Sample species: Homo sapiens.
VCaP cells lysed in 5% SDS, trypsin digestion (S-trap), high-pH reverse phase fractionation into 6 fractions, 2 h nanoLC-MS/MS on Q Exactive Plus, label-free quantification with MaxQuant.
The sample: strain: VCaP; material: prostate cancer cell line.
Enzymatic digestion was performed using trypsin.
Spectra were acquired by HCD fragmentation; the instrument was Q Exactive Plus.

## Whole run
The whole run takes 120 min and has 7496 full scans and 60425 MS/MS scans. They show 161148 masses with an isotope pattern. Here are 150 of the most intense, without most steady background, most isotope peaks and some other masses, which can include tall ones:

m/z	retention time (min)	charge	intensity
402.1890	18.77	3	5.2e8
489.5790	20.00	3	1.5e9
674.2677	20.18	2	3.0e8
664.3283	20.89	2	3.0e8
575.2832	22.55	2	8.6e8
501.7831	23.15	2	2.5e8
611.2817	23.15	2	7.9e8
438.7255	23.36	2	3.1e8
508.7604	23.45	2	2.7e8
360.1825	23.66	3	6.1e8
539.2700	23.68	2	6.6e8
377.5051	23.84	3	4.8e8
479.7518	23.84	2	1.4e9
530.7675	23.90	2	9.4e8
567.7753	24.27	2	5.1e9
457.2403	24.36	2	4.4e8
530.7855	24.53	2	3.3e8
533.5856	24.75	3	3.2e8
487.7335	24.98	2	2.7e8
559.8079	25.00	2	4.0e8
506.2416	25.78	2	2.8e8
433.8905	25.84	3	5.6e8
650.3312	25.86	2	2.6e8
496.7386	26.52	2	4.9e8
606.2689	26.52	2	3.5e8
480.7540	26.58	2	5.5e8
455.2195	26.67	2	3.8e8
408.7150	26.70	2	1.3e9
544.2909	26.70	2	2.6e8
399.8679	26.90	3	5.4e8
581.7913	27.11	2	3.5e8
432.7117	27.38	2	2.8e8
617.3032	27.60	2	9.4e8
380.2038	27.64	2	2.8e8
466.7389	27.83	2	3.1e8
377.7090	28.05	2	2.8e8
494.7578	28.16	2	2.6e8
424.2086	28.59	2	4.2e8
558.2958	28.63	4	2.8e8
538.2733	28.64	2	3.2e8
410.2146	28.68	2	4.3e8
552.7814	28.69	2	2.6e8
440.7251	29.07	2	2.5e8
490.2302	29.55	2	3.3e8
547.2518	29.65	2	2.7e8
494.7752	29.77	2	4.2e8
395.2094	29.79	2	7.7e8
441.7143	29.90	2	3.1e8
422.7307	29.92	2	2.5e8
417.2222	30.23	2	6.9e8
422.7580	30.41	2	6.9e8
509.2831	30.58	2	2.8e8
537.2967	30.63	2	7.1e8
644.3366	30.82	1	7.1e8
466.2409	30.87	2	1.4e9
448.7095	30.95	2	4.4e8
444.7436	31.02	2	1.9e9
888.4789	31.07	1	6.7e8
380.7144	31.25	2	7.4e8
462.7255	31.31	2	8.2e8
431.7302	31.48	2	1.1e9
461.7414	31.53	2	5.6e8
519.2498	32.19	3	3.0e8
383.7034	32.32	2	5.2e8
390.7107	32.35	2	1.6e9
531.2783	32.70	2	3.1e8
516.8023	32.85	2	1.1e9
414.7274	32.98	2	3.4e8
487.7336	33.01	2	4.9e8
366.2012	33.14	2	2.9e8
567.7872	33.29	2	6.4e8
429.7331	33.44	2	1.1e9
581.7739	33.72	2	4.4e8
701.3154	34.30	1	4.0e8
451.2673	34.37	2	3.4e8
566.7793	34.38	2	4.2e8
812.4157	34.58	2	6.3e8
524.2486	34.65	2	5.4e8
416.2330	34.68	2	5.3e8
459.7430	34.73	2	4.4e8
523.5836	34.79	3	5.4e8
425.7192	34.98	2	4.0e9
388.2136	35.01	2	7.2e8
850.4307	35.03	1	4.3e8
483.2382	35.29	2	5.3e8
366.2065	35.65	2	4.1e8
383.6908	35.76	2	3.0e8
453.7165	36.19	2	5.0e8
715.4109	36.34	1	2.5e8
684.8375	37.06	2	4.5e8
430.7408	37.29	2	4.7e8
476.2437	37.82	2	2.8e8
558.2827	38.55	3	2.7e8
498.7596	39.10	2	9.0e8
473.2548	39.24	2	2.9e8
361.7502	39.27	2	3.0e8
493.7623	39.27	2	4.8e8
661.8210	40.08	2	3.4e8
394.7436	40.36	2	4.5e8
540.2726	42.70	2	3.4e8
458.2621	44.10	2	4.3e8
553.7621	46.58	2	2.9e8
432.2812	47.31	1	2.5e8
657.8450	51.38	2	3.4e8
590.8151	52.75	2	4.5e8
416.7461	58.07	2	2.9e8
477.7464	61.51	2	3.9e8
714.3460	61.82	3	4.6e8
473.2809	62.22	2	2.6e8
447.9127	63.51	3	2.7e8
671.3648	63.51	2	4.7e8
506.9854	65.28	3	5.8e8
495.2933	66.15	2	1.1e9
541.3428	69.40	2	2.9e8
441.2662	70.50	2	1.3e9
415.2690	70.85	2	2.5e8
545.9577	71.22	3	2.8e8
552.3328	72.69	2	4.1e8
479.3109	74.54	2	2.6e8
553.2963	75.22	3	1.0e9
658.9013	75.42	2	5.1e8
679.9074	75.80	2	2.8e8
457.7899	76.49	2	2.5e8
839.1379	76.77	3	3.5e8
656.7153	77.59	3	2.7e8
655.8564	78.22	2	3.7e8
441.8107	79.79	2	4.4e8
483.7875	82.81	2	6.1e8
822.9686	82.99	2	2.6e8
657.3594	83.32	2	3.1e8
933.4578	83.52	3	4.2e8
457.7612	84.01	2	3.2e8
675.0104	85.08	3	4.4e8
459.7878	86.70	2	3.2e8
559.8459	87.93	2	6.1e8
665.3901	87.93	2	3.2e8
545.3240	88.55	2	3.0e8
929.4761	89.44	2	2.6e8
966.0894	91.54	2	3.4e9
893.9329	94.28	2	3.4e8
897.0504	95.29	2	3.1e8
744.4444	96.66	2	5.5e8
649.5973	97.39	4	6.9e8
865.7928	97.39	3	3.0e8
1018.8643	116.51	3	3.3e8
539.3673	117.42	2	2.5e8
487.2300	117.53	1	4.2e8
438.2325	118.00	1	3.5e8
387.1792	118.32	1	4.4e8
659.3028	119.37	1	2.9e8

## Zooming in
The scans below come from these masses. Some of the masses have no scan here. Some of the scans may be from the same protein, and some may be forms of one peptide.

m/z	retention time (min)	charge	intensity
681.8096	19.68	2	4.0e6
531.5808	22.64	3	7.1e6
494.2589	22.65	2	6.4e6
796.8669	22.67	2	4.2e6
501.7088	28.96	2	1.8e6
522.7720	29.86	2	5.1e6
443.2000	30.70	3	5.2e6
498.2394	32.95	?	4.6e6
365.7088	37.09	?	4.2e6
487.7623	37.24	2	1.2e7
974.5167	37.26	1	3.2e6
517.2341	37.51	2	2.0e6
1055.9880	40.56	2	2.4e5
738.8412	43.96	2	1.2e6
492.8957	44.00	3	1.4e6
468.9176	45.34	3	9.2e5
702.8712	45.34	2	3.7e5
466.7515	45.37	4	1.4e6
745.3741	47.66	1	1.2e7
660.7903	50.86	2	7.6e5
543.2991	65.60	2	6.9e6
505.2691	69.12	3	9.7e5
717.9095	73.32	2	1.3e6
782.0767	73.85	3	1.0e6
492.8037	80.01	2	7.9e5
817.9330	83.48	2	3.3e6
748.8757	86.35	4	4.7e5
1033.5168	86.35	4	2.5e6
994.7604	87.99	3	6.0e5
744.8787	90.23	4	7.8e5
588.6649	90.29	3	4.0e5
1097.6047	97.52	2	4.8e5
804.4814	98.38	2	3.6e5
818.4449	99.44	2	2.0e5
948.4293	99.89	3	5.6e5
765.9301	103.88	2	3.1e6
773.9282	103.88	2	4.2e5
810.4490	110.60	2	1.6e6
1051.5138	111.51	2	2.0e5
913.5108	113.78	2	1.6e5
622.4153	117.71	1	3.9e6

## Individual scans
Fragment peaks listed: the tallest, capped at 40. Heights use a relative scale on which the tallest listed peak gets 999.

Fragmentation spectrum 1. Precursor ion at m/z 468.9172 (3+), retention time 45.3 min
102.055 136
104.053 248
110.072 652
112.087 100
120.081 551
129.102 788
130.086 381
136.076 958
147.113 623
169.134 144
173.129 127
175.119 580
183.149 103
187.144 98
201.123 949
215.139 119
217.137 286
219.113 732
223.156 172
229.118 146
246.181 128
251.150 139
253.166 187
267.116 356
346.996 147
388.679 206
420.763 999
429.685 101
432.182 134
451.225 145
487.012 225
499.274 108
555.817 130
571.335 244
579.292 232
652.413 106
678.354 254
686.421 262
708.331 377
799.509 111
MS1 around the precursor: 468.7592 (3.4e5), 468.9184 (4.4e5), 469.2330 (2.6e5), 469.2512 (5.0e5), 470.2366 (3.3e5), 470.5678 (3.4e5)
Likeliest peptide: YMLGTNHQLTVK
Posterior probability: 90%
Annotation: 104.053 = immonium M, 110.072 = immonium H, 129.102 = y1-H2O, 130.086 = y1-NH3, 136.076 = immonium Y, 147.113 = y1, 246.181 = y2, 267.116 = a2, 499.274 = y9²⁺, 555.817 = y10²⁺, 571.335 = y5-NH3

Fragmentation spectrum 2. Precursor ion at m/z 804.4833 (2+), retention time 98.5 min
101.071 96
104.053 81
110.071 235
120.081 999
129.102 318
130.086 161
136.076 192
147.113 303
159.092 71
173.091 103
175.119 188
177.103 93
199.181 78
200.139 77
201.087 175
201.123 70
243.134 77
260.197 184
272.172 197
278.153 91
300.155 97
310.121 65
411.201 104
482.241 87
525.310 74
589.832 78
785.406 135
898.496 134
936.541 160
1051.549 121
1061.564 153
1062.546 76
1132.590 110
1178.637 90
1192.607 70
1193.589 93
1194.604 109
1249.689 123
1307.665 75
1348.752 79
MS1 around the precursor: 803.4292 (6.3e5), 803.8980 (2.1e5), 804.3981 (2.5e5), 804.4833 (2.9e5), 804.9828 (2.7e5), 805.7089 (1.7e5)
Likeliest peptide: RVLYAFSVLEAVLK
Posterior probability: 90%
Annotation: 120.081 = immonium F, 129.102 = y1-H2O, 130.086 = y1-NH3, 136.076 = immonium Y, 147.113 = y1, 173.091 = internal-EA-CO, 201.087 = internal-EA, 243.134 = internal-LE, 260.197 = y2, 300.155 = internal-EAV, 525.310 = b9²⁺, 589.832 = b10²⁺, 936.541 = b8, 1249.689 = b11, 1348.752 = b12

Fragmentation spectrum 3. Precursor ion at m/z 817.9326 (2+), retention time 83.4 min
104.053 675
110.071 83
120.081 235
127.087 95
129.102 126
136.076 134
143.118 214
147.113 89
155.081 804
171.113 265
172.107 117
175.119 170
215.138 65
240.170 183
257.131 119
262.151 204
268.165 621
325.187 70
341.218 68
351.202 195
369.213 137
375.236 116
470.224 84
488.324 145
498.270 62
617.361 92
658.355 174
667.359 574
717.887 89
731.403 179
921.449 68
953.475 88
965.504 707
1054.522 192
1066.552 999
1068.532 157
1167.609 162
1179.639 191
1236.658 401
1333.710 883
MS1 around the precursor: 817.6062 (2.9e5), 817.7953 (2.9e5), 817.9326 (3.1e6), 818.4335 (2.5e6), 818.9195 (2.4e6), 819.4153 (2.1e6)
Likeliest peptide: GLMPGLTFSNELISR
Posterior probability: 99%
Annotation: 104.053 = immonium M, 120.081 = immonium F, 127.087 = internal-PG-CO, 143.118 = a2, 155.081 = internal-PG, 171.113 = b2, 175.119 = y1, 215.138 = internal-LT, 262.151 = y2, 268.165 = internal-PGL, 369.213 = internal-PGLT, 375.236 = y3, 488.324 = y4, 617.361 = y5, 658.355 = y12-H2O²⁺, 667.359 = y12²⁺, 731.403 = y6, 965.504 = y8, 1066.552 = y9, 1179.639 = y10, 1236.658 = y11, 1333.710 = y12
Apparently also in the isolation window: SDPGLLTNTMDVFVK/2 at m/z 818.92, with 147.113 = y1, 470.224 = b5, 953.475 = y8, 1054.522 = y9, 1167.609 = y10

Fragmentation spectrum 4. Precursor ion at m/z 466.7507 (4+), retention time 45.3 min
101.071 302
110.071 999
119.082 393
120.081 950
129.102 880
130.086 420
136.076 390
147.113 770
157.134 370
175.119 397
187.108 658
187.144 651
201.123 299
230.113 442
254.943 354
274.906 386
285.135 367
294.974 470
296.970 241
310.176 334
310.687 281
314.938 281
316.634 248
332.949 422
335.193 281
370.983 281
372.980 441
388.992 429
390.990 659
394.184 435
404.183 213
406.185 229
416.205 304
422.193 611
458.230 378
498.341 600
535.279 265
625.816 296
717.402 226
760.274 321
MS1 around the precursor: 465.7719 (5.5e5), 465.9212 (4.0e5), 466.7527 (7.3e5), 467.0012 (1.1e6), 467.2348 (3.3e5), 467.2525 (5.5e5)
Likeliest peptide: FHHLIPAHTFTNISTK
Posterior probability: 90%
Annotation: 110.071 = immonium H, 120.081 = immonium F, 129.102 = y1-H2O, 130.086 = y1-NH3, 147.113 = y1, 285.135 = b2, 335.193 = y3, 404.183 = b3-H2O, 422.193 = b3, 535.279 = b4

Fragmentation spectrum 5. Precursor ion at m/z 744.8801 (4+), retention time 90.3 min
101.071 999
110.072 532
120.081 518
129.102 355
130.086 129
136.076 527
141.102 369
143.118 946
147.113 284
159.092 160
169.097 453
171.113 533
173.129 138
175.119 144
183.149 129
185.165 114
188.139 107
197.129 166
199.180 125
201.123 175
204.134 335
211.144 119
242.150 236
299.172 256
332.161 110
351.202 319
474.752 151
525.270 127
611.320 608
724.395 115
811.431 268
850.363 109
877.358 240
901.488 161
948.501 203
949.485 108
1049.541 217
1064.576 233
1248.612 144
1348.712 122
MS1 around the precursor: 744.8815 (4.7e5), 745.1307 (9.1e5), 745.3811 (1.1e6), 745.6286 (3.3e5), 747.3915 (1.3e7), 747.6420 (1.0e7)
Likeliest peptide: GLQPAYGYGMHPAWVSLVTHSLPYFGK
Posterior probability: 90%
Annotation: 101.071 = immonium Q, 110.072 = immonium H, 120.081 = immonium F, 129.102 = y1-H2O, 130.086 = y1-NH3, 136.076 = immonium Y, 141.102 = internal-PA-CO, 143.118 = a2, 147.113 = y1, 159.092 = immonium W, 169.097 = internal-PA, 171.113 = b2, 173.129 = internal-SL-CO, 183.149 = internal-LP-CO, 201.123 = internal-SL, 204.134 = y2, 211.144 = internal-LP, 242.150 = internal-LQ, 299.172 = b3, 332.161 = internal-PAY, 351.202 = y3, 474.752 = y8²⁺, 525.270 = y9²⁺, 611.320 = y5, 724.395 = y6, 811.431 = y7, 901.488 = y16²⁺, 948.501 = y8, 1049.541 = y9, 1348.712 = y12

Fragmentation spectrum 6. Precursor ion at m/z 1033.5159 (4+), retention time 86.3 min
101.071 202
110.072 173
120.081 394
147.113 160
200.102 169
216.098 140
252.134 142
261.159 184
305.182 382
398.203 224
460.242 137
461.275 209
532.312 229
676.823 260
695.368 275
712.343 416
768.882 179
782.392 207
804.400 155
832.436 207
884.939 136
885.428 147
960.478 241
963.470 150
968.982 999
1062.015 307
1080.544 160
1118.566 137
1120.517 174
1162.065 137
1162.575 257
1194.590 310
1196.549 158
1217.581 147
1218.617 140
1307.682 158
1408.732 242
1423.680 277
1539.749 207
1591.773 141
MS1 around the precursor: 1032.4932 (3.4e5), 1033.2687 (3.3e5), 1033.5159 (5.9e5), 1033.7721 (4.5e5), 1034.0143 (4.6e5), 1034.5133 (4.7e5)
Likeliest peptide: unknown

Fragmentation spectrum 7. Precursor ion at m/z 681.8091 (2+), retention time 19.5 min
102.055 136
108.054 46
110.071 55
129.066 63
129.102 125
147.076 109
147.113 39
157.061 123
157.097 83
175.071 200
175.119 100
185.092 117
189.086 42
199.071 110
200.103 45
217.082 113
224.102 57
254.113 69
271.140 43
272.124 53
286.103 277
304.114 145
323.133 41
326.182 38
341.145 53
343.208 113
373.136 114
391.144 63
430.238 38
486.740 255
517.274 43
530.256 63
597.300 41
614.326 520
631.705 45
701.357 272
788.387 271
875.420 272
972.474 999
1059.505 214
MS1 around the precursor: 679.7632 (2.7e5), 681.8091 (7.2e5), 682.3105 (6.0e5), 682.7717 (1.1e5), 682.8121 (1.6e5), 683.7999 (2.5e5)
Likeliest peptide: SSESPSSSPSSPAR
Posterior probability: 99%
Annotation: 102.055 = immonium E, 147.076 = a2, 157.061 = b2-H2O, 157.097 = internal-SP-CO, 175.071 = b2, 175.119 = y1, 185.092 = internal-SP, 189.086 = internal-SE-CO, 199.071 = internal-SE-H2O, 217.082 = internal-SE, 254.113 = internal-SPS-H2O, 272.124 = internal-SPS, 286.103 = b3-H2O, 304.114 = b3, 326.182 = y3-NH3, 343.208 = y3, 373.136 = b4-H2O, 391.144 = b4, 430.238 = y4, 486.740 = y10²⁺, 517.274 = y5, 530.256 = y11²⁺, 597.300 = y6-NH3, 614.326 = y6, 701.357 = y7, 788.387 = y8, 875.420 = y9, 972.474 = y10, 1059.505 = y11

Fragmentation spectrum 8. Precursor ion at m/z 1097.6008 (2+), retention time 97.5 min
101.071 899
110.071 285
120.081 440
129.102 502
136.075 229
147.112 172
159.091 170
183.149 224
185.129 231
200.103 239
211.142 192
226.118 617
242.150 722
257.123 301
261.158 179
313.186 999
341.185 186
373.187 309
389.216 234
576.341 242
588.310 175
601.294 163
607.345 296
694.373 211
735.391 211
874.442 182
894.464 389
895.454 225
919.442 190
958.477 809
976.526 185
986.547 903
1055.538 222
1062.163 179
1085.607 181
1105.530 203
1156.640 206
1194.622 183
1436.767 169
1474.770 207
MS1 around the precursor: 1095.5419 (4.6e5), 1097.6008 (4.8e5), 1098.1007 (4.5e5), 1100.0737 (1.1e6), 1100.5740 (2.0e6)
Likeliest peptide: LAQIFFNGFAVPEALSTIQK
Posterior probability: 90%
Annotation: 101.071 = immonium Q, 120.081 = immonium F, 129.102 = y1-H2O, 147.112 = y1, 185.129 = b2, 313.186 = b3, 389.216 = internal-QIF, 576.341 = y5, 874.442 = b8-NH3, 986.547 = y9, 1085.607 = y10, 1156.640 = y11, 1474.770 = y14

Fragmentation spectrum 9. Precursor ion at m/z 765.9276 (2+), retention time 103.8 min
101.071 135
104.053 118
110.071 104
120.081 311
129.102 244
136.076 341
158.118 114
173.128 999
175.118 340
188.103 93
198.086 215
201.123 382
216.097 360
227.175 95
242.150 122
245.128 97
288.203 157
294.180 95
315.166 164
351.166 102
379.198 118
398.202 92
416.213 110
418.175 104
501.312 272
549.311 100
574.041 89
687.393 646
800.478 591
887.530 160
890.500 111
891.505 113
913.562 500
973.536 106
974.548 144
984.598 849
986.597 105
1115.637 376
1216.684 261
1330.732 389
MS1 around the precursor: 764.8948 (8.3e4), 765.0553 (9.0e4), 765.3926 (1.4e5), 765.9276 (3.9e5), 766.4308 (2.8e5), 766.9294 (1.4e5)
Likeliest peptide: TVNTMALLWNVLR
Posterior probability: 99%
Annotation: 104.053 = immonium M, 173.128 = a2, 175.118 = y1, 188.103 = internal-NT-CO, 198.086 = internal-NT-H2O, 201.123 = b2, 216.097 = internal-NT, 227.175 = internal-LL, 288.203 = y2, 315.166 = b3, 398.202 = b4-H2O, 416.213 = b4, 418.175 = internal-NTMA, 501.312 = y4, 687.393 = y5, 800.478 = y6, 913.562 = y7, 984.598 = y8, 1115.637 = y9, 1216.684 = y10, 1330.732 = y11

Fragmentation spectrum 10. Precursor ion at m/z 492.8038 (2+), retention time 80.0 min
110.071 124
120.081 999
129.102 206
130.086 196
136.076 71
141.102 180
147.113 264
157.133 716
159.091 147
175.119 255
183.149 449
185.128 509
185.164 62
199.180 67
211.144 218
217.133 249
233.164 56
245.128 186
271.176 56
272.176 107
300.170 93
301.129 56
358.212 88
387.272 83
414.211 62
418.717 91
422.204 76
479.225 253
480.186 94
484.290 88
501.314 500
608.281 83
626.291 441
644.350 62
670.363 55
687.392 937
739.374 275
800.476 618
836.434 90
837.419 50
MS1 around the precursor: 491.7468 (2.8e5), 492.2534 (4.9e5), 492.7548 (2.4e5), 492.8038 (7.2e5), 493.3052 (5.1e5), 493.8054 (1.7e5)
Compared with scan 9, the neutral mass is about 546.25 Da lighter. Recurring here: that scan's y1, y4, y5 and y6.
Likeliest peptide: ALLWNVLR
Posterior probability: 99%
Annotation: 157.133 = a2, 159.091 = immonium W, 175.119 = y1, 185.128 = b2, 271.176 = y2-NH3, 272.176 = internal-LW-CO, 300.170 = internal-LW, 301.129 = internal-WN, 387.272 = y3, 414.211 = internal-LWN, 484.290 = b4, 501.314 = y4, 670.363 = y5-NH3, 687.392 = y5, 800.476 = y6

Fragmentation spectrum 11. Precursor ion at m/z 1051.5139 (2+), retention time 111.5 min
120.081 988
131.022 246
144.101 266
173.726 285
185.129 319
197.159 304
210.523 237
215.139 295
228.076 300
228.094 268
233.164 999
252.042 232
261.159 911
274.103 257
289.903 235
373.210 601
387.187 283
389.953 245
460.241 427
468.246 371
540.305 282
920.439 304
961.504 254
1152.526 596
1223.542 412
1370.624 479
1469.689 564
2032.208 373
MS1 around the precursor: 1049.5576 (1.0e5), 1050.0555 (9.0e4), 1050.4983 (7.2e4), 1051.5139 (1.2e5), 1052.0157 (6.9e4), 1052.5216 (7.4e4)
Likeliest peptide: FLASDVVFATMSLMESPEK
Posterior probability: 90%
Annotation: 120.081 = immonium F, 185.129 = internal-LA, 233.164 = a2, 261.159 = b2, 274.103 = internal-ASD, 373.210 = y3, 387.187 = internal-LASD, 460.241 = y4, 920.439 = y8, 1152.526 = y10, 1223.542 = y11, 1370.624 = y12, 1469.689 = y13

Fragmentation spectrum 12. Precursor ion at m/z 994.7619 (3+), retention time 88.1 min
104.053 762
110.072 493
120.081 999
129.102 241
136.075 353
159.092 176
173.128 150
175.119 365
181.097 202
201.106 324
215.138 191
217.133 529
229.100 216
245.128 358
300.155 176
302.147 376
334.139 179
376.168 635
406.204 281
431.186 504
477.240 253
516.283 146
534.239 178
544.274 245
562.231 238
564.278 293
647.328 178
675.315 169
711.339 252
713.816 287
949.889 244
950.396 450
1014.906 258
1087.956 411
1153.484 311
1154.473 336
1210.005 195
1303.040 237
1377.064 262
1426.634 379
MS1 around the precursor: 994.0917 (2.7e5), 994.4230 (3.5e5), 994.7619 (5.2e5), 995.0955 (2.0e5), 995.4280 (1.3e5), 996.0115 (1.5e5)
Likeliest peptide: MPFGELMFESSSSCGWVHGVCFSASGSR
Posterior probability: 90%
Annotation: 104.053 = immonium M, 110.072 = immonium H, 120.081 = immonium F, 159.092 = immonium W, 175.119 = y1, 201.106 = a2, 217.133 = internal-PF-CO, 229.100 = b2, 245.128 = internal-PF, 300.155 = internal-GEL, 302.147 = y3-NH3, 334.139 = internal-FGE, 376.168 = b3, 406.204 = y4, 477.240 = y5, 534.239 = a5, 544.274 = internal-PFGEL, 562.231 = b5, 564.278 = y6, 675.315 = b6, 711.339 = y7, 1154.473 = y22²⁺, 1210.005 = b22²⁺

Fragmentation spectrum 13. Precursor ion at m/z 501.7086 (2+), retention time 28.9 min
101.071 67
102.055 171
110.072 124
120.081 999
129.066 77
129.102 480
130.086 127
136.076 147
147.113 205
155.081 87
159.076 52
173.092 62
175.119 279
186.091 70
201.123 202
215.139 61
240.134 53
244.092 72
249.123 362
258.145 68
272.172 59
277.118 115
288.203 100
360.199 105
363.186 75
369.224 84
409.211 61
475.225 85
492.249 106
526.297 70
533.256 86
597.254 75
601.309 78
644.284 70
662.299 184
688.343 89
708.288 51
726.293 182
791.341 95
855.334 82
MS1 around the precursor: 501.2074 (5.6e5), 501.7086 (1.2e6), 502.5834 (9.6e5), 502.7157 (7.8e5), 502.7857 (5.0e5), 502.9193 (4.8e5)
Likeliest peptide: FEESM(ox)SEK
Posterior probability: 99%
Annotation: 102.055 = immonium E, 120.081 = immonium F, 129.102 = y1-H2O, 130.086 = y1-NH3, 147.113 = y1, 249.123 = a2, 258.145 = y2-H2O, 277.118 = b2, 363.186 = y3, 533.256 = y5-CH4SO, 597.254 = y5, 662.299 = y6-CH4SO, 708.288 = y6-H2O, 726.293 = y6, 791.341 = y7-CH4SO, 855.334 = y7

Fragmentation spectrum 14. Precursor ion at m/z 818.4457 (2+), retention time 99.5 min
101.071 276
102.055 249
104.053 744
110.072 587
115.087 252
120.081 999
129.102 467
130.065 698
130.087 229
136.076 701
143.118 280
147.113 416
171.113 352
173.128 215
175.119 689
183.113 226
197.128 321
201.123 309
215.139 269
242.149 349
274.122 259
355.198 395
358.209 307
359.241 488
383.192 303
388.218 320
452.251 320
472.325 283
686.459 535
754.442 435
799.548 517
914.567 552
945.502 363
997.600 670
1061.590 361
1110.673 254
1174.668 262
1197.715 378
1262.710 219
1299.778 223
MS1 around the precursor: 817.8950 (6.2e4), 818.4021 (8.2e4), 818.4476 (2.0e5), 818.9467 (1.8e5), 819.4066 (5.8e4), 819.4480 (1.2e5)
Likeliest peptide: AAMTSLM(ox)DLTLLLAR
Posterior probability: 99%
Annotation: 104.053 = immonium M, 115.087 = a2, 175.119 = y1, 274.122 = b3, 359.241 = y3, 472.325 = y4, 686.459 = y6, 799.548 = y7, 914.567 = y8, 997.600 = y9-CH4SO, 1061.590 = y9, 1197.715 = y11-CH4SO

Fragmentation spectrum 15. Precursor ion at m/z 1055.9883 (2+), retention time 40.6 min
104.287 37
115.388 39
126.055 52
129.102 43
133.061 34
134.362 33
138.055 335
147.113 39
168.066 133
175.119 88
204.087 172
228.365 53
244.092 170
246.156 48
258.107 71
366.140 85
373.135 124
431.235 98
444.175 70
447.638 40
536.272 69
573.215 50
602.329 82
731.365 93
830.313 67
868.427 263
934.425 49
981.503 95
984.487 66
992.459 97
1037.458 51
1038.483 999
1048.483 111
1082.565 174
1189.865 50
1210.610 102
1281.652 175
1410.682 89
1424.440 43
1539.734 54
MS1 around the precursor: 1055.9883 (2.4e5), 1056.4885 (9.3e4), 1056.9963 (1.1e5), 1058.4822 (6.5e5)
Likeliest peptide: DQEAEQEAQTIHEENIAR
Posterior probability: 99%
Annotation: 175.119 = y1, 244.092 = b2, 246.156 = y2, 373.135 = b3, 444.175 = b4, 573.215 = b5, 602.329 = y5, 731.365 = y6, 830.313 = b7, 868.427 = y7, 934.425 = y16²⁺, 981.503 = y8, 1082.565 = y9, 1210.610 = y10, 1281.652 = y11, 1410.682 = y12

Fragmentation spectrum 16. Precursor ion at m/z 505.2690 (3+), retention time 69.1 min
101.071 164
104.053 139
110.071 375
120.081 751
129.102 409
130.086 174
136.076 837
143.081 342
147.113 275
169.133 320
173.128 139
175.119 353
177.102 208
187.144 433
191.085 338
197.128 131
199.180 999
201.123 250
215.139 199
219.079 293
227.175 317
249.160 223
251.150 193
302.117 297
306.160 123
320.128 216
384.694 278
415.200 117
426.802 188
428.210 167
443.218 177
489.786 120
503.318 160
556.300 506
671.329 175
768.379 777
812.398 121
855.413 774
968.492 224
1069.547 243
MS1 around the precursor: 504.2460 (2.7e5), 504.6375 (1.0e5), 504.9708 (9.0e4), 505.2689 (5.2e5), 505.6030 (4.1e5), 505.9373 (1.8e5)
Likeliest peptide: LLSMTLSPDLHMR
Posterior probability: 99%
Annotation: 104.053 = immonium M, 110.071 = immonium H, 173.128 = internal-LS-CO, 175.119 = y1, 187.144 = internal-TL-CO, 191.085 = internal-SM-CO, 197.128 = internal-TL-H2O, 199.180 = a2, 201.123 = internal-LS, 215.139 = internal-TL, 219.079 = internal-SM, 227.175 = b2, 251.150 = internal-LH, 302.117 = internal-SMT-H2O, 306.160 = y2, 320.128 = internal-SMT, 384.694 = y6²⁺, 428.210 = y7²⁺, 443.218 = y3, 556.300 = y4, 671.329 = y5, 768.379 = y6, 855.413 = y7, 968.492 = y8, 1069.547 = y9

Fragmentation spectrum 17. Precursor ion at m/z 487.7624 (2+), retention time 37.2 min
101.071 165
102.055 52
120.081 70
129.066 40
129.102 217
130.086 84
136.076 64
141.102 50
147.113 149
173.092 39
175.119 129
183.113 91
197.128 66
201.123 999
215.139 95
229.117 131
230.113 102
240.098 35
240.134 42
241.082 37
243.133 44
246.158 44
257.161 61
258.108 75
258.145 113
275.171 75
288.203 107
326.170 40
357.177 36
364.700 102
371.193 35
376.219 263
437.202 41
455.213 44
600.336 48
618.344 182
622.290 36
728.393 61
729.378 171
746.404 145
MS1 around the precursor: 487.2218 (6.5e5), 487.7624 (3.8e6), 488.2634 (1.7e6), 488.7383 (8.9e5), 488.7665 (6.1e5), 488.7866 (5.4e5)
Likeliest peptide: DLQEITQK
Posterior probability: 98%
Annotation: 101.071 = immonium Q, 102.055 = immonium E, 129.102 = y1-H2O, 130.086 = y1-NH3, 147.113 = y1, 197.128 = internal-IT-H2O, 201.123 = a2, 215.139 = internal-IT, 229.117 = b2, 230.113 = internal-TQ, 240.098 = internal-QE-H2O, 243.133 = internal-EI, 257.161 = y2-H2O, 258.108 = internal-QE, 258.145 = y2-NH3, 275.171 = y2, 357.177 = b3, 364.700 = y6-H2O²⁺, 371.193 = internal-LQE, 376.219 = y3, 600.336 = y5-H2O, 618.344 = y5, 728.393 = y6-H2O, 729.378 = y6-NH3, 746.404 = y6

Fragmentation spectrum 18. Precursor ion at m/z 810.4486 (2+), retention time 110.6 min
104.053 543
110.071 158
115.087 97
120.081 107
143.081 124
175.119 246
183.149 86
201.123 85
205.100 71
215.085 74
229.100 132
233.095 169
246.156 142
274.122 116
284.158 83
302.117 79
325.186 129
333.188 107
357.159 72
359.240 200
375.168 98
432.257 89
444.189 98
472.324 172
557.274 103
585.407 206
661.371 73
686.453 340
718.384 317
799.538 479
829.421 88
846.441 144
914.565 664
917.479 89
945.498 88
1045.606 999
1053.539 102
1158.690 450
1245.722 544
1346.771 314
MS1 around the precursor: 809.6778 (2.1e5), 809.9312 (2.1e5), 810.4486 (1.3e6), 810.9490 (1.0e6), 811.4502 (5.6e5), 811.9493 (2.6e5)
Against scan 14, the neutral mass is about 15.99 Da lighter. The peaks in common include scan 14's b3, y1, y3, y4, y6, y7 and y8. Shifted by that mass: scan 14's y9 to 1045.606.
Likeliest peptide: AAMTSLMDLTLLLAR
Posterior probability: 99%
Annotation: 104.053 = immonium M, 115.087 = a2, 143.081 = b2, 175.119 = y1, 201.123 = internal-SL, 205.100 = internal-MT-CO, 215.085 = internal-MT-H2O, 233.095 = internal-MT, 246.156 = y2, 274.122 = b3, 357.159 = b4-H2O, 359.240 = y3, 375.168 = b4, 444.189 = b5-H2O, 472.324 = y4, 557.274 = b6-H2O, 585.407 = y5, 686.453 = y6, 799.538 = y7, 914.565 = y8, 1045.606 = y9, 1158.690 = y10, 1245.722 = y11, 1346.771 = y12
Apparently also in the isolation window: IDLGVHVDGFIANVAHTFVVDVAQGTQVTGR/4 at m/z 809.68, with 333.188 = y3, 432.257 = y4, 718.384 = y7, 846.441 = y8, 917.479 = y9, 1053.539 = b10

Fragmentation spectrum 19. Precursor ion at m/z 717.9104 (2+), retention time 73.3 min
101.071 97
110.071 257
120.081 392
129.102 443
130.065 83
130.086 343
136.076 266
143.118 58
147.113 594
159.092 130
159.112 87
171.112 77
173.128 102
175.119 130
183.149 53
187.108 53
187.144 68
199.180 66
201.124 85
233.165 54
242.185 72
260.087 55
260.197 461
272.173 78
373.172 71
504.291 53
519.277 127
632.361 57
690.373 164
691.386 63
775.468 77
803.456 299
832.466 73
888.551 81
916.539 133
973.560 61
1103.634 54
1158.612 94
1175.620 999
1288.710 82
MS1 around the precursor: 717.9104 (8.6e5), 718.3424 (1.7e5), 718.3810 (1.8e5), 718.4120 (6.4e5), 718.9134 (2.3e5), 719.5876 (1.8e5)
Likeliest peptide: RLYAWLLGSDIK
Posterior probability: 99%
Annotation: 129.102 = y1-H2O, 130.086 = y1-NH3, 136.076 = immonium Y, 143.118 = internal-LG-CO, 147.113 = y1, 159.092 = immonium W, 171.112 = internal-LG, 242.185 = y2-H2O, 260.087 = internal-GSD, 260.197 = y2, 373.172 = internal-LGSD, 504.291 = b4, 519.277 = y5, 632.361 = y6, 690.373 = b5, 803.456 = b6, 888.551 = a7, 916.539 = b7, 973.560 = b8, 1175.620 = b10, 1288.710 = b11

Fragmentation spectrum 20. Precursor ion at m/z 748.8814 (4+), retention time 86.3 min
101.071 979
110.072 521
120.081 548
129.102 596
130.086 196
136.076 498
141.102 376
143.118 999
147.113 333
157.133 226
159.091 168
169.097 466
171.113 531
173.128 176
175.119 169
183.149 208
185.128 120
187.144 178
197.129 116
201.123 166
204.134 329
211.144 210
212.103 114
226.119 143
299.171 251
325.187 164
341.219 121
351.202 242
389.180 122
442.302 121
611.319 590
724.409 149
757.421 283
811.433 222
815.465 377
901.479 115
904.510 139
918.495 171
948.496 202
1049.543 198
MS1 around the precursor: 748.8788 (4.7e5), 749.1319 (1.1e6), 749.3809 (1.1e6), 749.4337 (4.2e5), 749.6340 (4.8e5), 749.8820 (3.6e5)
Against scan 5, this peptide measures about 16.01 Da heavier. Shared peaks include that scan's y2, y3, y5, y6, y7, y8, y9 and y16²⁺.
Likeliest peptide: GLQPAYGYGM(ox)HPAWVSLVTHSLPYFGK
Posterior probability: 90%
Annotation: 101.071 = immonium Q, 110.072 = immonium H, 120.081 = immonium F, 129.102 = y1-H2O, 130.086 = y1-NH3, 136.076 = immonium Y, 141.102 = internal-PA-CO, 143.118 = a2, 147.113 = y1, 159.091 = immonium W, 169.097 = internal-PA, 171.113 = b2, 173.128 = internal-SL-CO, 183.149 = internal-LP-CO, 201.123 = internal-SL, 204.134 = y2, 211.144 = internal-LP, 226.119 = internal-QP, 299.171 = b3, 351.202 = y3, 389.180 = internal-PAYG, 611.319 = y5, 724.409 = y6, 811.433 = y7, 901.479 = y16²⁺, 948.496 = y8, 1049.543 = y9

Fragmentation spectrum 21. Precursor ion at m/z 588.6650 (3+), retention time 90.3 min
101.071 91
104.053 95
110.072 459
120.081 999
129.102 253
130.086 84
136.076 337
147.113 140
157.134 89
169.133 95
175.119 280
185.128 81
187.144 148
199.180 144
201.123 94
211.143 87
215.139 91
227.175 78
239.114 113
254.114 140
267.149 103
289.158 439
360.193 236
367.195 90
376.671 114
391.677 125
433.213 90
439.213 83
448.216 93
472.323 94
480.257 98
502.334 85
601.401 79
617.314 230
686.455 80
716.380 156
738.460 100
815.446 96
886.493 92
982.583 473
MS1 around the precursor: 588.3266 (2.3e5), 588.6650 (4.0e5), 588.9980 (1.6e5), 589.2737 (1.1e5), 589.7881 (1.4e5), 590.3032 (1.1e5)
Likeliest peptide: KAAM(ox)TSLMDLTLLLAR
Posterior probability: 50%
Could also be: KAAMTSLM(ox)DLTLLLAR - 40%
Annotation under the best match: 104.053 = immonium M, 175.119 = y1, 360.193 = b7²⁺, 472.323 = y4, 686.455 = y6

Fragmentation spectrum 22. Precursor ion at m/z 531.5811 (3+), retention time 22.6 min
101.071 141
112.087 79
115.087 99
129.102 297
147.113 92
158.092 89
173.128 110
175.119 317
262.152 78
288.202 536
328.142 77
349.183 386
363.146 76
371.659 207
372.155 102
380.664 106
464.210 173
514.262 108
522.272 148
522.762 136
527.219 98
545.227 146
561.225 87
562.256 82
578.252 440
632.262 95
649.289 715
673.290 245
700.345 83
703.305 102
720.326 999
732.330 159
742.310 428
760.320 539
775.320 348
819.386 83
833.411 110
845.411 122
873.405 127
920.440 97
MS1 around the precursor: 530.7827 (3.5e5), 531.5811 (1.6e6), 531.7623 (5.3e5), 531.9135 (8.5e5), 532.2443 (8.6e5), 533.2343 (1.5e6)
Likeliest peptide: DRDGTQSLAANDSSR
Posterior probability: 99%
Annotation: 101.071 = immonium Q, 112.087 = immonium R-NH3, 158.092 = y1-NH3, 175.119 = y1, 262.152 = y2, 328.142 = b6-H2O²⁺, 349.183 = y3, 371.659 = b7-H2O²⁺, 380.664 = b7²⁺, 464.210 = y4, 527.219 = b5-H2O, 545.227 = b5, 561.225 = y5-NH3, 578.252 = y5, 632.262 = y6-NH3, 649.289 = y6, 673.290 = b6, 703.305 = y7-NH3, 720.326 = y7, 732.330 = a7, 742.310 = b7-H2O, 760.320 = b7, 833.411 = y8, 845.411 = a8, 873.405 = b8, 920.440 = y9

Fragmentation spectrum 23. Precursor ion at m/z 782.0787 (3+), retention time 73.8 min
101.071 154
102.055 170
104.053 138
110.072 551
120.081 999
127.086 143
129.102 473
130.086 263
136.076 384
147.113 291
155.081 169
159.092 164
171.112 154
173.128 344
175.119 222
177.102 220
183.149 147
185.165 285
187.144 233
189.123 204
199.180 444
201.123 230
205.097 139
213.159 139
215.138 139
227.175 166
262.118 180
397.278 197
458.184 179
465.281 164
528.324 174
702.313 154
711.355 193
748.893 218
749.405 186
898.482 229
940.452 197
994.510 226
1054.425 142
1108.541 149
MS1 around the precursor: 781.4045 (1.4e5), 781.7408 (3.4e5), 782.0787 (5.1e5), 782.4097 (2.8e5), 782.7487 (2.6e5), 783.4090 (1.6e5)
Likeliest peptide: VIGFHILGPNAGEVTQGFAAAM(ox)K
Posterior probability: 60%
Could also be: anything else - 40%
Annotation: 101.071 = immonium Q, 102.055 = immonium E, 104.053 = immonium M, 110.072 = immonium H, 120.081 = immonium F, 129.102 = y1-H2O, 130.086 = y1-NH3, 147.113 = y1, 185.165 = a2, 213.159 = b2, 711.355 = y7, 940.452 = y9

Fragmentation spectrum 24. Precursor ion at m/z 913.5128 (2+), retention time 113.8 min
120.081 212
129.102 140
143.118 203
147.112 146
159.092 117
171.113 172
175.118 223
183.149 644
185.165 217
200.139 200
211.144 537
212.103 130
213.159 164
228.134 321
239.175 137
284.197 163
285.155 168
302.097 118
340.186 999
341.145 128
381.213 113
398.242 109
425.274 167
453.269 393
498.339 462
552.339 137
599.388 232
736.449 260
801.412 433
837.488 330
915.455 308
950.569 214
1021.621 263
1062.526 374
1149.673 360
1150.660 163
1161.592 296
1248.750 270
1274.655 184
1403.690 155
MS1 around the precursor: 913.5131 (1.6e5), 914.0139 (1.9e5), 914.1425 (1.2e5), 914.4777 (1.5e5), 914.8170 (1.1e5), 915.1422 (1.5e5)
Likeliest peptide: LVPLEIVFNPEEWIK
Posterior probability: 99%
Annotation: 120.081 = immonium F, 129.102 = y1-H2O, 147.112 = y1, 159.092 = immonium W, 185.165 = a2, 213.159 = b2, 340.186 = internal-PLE, 341.145 = internal-NPE, 453.269 = internal-PLEI, 552.339 = b5, 801.412 = y6, 915.455 = y7, 1062.526 = y8, 1161.592 = y9

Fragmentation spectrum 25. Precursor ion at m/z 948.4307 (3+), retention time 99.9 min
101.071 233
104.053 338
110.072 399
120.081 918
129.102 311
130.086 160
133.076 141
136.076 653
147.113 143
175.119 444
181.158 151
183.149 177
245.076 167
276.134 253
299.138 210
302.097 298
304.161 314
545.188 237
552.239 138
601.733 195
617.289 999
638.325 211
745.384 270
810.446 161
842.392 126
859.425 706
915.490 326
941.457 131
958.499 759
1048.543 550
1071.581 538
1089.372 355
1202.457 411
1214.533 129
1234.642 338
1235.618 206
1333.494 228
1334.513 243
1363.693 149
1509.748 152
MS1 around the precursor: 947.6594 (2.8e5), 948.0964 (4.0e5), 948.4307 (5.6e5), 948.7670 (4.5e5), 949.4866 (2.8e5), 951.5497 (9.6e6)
Likeliest peptide: EGLHC(cam)DFAC(cam)LMFQYLVNKPSEER
Posterior probability: 90%
Annotation: 101.071 = immonium Q, 104.053 = immonium M, 110.072 = immonium H, 120.081 = immonium F, 136.076 = immonium Y, 175.119 = y1, 276.134 = internal-FQ, 304.161 = y2, 617.289 = y5, 745.384 = y6, 842.392 = y7-NH3, 859.425 = y7, 941.457 = y8-NH3, 958.499 = y8, 1071.581 = y9, 1234.642 = y10

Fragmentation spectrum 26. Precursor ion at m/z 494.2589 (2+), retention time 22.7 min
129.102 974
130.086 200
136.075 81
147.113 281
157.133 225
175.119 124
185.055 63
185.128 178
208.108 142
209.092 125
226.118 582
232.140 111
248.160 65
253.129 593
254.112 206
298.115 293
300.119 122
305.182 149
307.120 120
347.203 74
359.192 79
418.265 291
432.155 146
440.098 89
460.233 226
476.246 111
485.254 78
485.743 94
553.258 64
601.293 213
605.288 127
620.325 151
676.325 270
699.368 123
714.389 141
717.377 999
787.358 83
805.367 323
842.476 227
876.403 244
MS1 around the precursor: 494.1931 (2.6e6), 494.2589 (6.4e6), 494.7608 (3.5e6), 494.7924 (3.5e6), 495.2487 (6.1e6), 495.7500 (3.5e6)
Likeliest peptide: KYYGLDTK
Posterior probability: 90%
Annotation: 129.102 = y1-H2O, 130.086 = y1-NH3, 136.075 = immonium Y, 147.113 = y1, 248.160 = y2, 485.254 = precursor-H2O²⁺, 485.743 = precursor-NH3²⁺

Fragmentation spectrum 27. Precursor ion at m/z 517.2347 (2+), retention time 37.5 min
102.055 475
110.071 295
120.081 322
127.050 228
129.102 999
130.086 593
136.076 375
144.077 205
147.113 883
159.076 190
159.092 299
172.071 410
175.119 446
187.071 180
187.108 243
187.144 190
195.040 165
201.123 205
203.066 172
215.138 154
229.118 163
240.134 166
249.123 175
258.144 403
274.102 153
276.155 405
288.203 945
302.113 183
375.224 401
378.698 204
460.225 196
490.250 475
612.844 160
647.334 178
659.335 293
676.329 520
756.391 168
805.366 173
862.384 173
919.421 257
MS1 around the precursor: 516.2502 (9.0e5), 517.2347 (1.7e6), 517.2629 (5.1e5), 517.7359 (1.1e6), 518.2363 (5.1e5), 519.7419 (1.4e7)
Likeliest peptide: NGGEWDVEK
Posterior probability: 99%
Annotation: 102.055 = immonium E, 129.102 = y1-H2O, 130.086 = y1-NH3, 144.077 = a2, 147.113 = y1, 159.076 = internal-GE-CO, 159.092 = immonium W, 172.071 = b2, 187.071 = internal-GE, 201.123 = internal-VE-CO, 229.118 = internal-VE, 258.144 = y2-H2O, 276.155 = y2, 302.113 = internal-WD, 375.224 = y3, 490.250 = y4, 676.329 = y5, 805.366 = y6, 919.421 = y8

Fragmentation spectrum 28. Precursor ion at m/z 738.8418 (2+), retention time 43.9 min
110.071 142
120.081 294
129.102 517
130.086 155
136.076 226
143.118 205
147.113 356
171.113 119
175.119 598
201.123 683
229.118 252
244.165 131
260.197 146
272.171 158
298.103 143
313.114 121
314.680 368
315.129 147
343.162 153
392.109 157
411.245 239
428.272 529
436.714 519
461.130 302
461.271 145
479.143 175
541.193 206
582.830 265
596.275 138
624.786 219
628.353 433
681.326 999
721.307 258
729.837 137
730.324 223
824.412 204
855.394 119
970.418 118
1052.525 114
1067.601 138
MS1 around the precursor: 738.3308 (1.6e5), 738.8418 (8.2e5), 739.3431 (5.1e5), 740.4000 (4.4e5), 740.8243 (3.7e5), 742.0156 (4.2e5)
Likeliest peptide: DLGGFDEDAEPRR
Posterior probability: 99%
Annotation: 120.081 = immonium F, 143.118 = internal-LG-CO, 171.113 = internal-LG, 175.119 = y1, 201.123 = a2, 229.118 = b2, 343.162 = b4, 411.245 = y3-NH3, 428.272 = y3, 436.714 = y7²⁺, 596.275 = y10²⁺, 624.786 = y11²⁺, 628.353 = y5, 681.326 = y12²⁺, 729.837 = precursor-H2O²⁺, 730.324 = precursor-NH3²⁺, 855.394 = y7-NH3, 970.418 = y8-NH3

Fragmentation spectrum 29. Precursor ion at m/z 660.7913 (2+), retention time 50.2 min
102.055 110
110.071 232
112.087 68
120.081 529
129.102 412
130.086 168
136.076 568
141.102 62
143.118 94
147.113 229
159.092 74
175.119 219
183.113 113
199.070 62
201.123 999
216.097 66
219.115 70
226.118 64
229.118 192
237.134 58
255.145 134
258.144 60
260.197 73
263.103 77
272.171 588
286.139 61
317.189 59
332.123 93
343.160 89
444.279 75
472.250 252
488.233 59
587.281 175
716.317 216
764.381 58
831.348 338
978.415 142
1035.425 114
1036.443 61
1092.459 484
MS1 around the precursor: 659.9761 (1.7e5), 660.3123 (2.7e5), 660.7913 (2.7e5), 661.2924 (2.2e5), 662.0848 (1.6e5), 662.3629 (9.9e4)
Relative to scan 28, the neutral mass is about 156.10 Da lighter. Shared peaks include that scan's b2, b4 and y1. Shifted by that mass: that scan's y3 to 272.171 (y2 here), y5 to 472.250 (y4 here).
Likeliest peptide: DLGGFDEDAEPR
Posterior probability: 99%
Annotation: 102.055 = immonium E, 112.087 = immonium R-NH3, 120.081 = immonium F, 175.119 = y1, 201.123 = a2, 229.118 = b2, 255.145 = y2-NH3, 258.144 = a3, 263.103 = internal-FD, 272.171 = y2, 286.139 = b3, 343.160 = b4, 472.250 = y4, 587.281 = y5, 716.317 = y6, 831.348 = y7, 978.415 = y8, 1035.425 = y9, 1092.459 = y10

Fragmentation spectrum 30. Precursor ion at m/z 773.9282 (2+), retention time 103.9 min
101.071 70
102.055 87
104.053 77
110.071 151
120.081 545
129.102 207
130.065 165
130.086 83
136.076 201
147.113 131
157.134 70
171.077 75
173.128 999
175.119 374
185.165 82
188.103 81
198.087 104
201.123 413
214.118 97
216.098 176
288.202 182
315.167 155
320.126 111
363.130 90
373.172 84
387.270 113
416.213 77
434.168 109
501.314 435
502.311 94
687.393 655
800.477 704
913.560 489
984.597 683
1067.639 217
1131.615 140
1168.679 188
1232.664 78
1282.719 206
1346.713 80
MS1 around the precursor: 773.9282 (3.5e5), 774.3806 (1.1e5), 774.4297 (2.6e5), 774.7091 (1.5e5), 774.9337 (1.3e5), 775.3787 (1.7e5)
Against scan 9, the neutral mass is about 16.00 Da heavier. The peaks in common include scan 9's b4, y1, y2, y4, y5, y6, y7 and y8. Moved by the same mass: scan 9's y11 to 1346.713.
Likeliest peptide: TVNTM(ox)ALLWNVLR
Posterior probability: 99%
Annotation: 104.053 = immonium M, 173.128 = a2, 175.119 = y1, 188.103 = internal-NT-CO, 198.087 = internal-NT-H2O, 201.123 = b2, 214.118 = internal-VN, 216.098 = internal-NT, 288.202 = y2, 315.167 = b3, 320.126 = internal-TM(ox)A, 363.130 = internal-NTM(ox), 387.270 = y3, 416.213 = b4, 434.168 = internal-NTM(ox)A, 501.314 = y4, 687.393 = y5, 800.477 = y6, 913.560 = y7, 984.597 = y8, 1067.639 = y9-CH4SO, 1168.679 = y10-CH4SO, 1282.719 = y11-CH4SO, 1346.713 = y11

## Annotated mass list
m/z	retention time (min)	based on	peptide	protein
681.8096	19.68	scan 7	SSESPSSSPSSPAR	DOP1B
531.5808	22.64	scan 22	DRDGTQSLAANDSSR	DOP1B
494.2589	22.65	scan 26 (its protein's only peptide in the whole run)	KYYGLDTK	LRRFIP1 (rests on one peptide)
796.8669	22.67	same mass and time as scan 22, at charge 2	DRDGTQSLAANDSSR	DOP1B
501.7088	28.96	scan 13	FEESM(ox)SEK	GLG1
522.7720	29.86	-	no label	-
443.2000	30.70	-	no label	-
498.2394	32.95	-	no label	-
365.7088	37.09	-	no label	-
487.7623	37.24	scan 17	DLQEITQK	DOP1B
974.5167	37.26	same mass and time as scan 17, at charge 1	DLQEITQK	DOP1B
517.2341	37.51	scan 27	NGGEWDVEK	DOP1B
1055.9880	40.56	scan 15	DQEAEQEAQTIHEENIAR	RPAP1
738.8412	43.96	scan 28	DLGGFDEDAEPRR	SDF4
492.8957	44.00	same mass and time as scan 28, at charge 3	DLGGFDEDAEPRR	SDF4
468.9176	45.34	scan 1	YMLGTNHQLTVK	DOP1B
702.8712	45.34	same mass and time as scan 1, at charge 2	YMLGTNHQLTVK	DOP1B
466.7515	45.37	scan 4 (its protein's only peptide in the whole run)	FHHLIPAHTFTNISTK	EEPD1 (rests on one peptide)
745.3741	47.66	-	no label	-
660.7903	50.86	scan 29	DLGGFDEDAEPR	SDF4
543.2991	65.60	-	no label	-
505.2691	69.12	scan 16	LLSMTLSPDLHMR	TBCD
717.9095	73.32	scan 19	RLYAWLLGSDIK	DOP1B
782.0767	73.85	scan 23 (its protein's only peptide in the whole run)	VIGFHILGPNAGEVTQGFAAAM(ox)K (uncertain)	TXNRD3, if the peptide is right (rests on one peptide)
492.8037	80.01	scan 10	ALLWNVLR	DOP1B
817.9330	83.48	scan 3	GLMPGLTFSNELISR	RRM2B (or a close relative)
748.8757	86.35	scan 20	GLQPAYGYGM(ox)HPAWVSLVTHSLPYFGK	DOP1B
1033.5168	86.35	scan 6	no label	-
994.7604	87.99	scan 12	MPFGELMFESSSSCGWVHGVCFSASGSR	ARPC1B
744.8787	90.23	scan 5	GLQPAYGYGMHPAWVSLVTHSLPYFGK	DOP1B
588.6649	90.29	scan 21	KAAM(ox)TSLMDLTLLLAR (site uncertain)	TBCD
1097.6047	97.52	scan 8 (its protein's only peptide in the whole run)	LAQIFFNGFAVPEALSTIQK	SMYD4 (rests on one peptide)
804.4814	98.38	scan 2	RVLYAFSVLEAVLK	DOP1B
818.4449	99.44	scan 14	AAMTSLM(ox)DLTLLLAR	TBCD
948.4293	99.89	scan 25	EGLHC(cam)DFAC(cam)LMFQYLVNKPSEER	RRM2B
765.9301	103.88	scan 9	TVNTMALLWNVLR	DOP1B
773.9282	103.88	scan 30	TVNTM(ox)ALLWNVLR	DOP1B
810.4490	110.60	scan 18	AAMTSLMDLTLLLAR	TBCD
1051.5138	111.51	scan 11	FLASDVVFATMSLMESPEK	CDC45
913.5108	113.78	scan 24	LVPLEIVFNPEEWIK	TMEM260
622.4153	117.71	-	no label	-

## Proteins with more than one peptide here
- Scans 1, 2, 5, 7, 9, 10, 17, 19, 20, 22, 27 and 30: 10 peptides of Protein DOP1B (DOP1B, Q9Y3R5). These scans cover residues 218-229, 295-306, 664-678, 711-724, 726-734, 1239-1252, 1506-1532, 1627-1639 and 1827-1834 of its 2298 residues.
- Scans 3 and 25: 2 peptides of Ribonucleoside-diphosphate reductase subunit M2 B (RRM2B, Q7LG56). These scans cover residues 212-226 and 228-250 of its 351 residues. 1 of the peptides could also come from a close relative.
- Scans 14, 16, 18 and 21: 3 peptides of Tubulin-specific chaperone D (TBCD, Q9BTW9). These scans cover residues 606-618 and 873-888 of its 1192 residues.
- Scans 28 and 29: 2 peptides of 45 kDa calcium-binding protein (SDF4, Q9BRK5). These scans cover residues 86-98 of its 362 residues.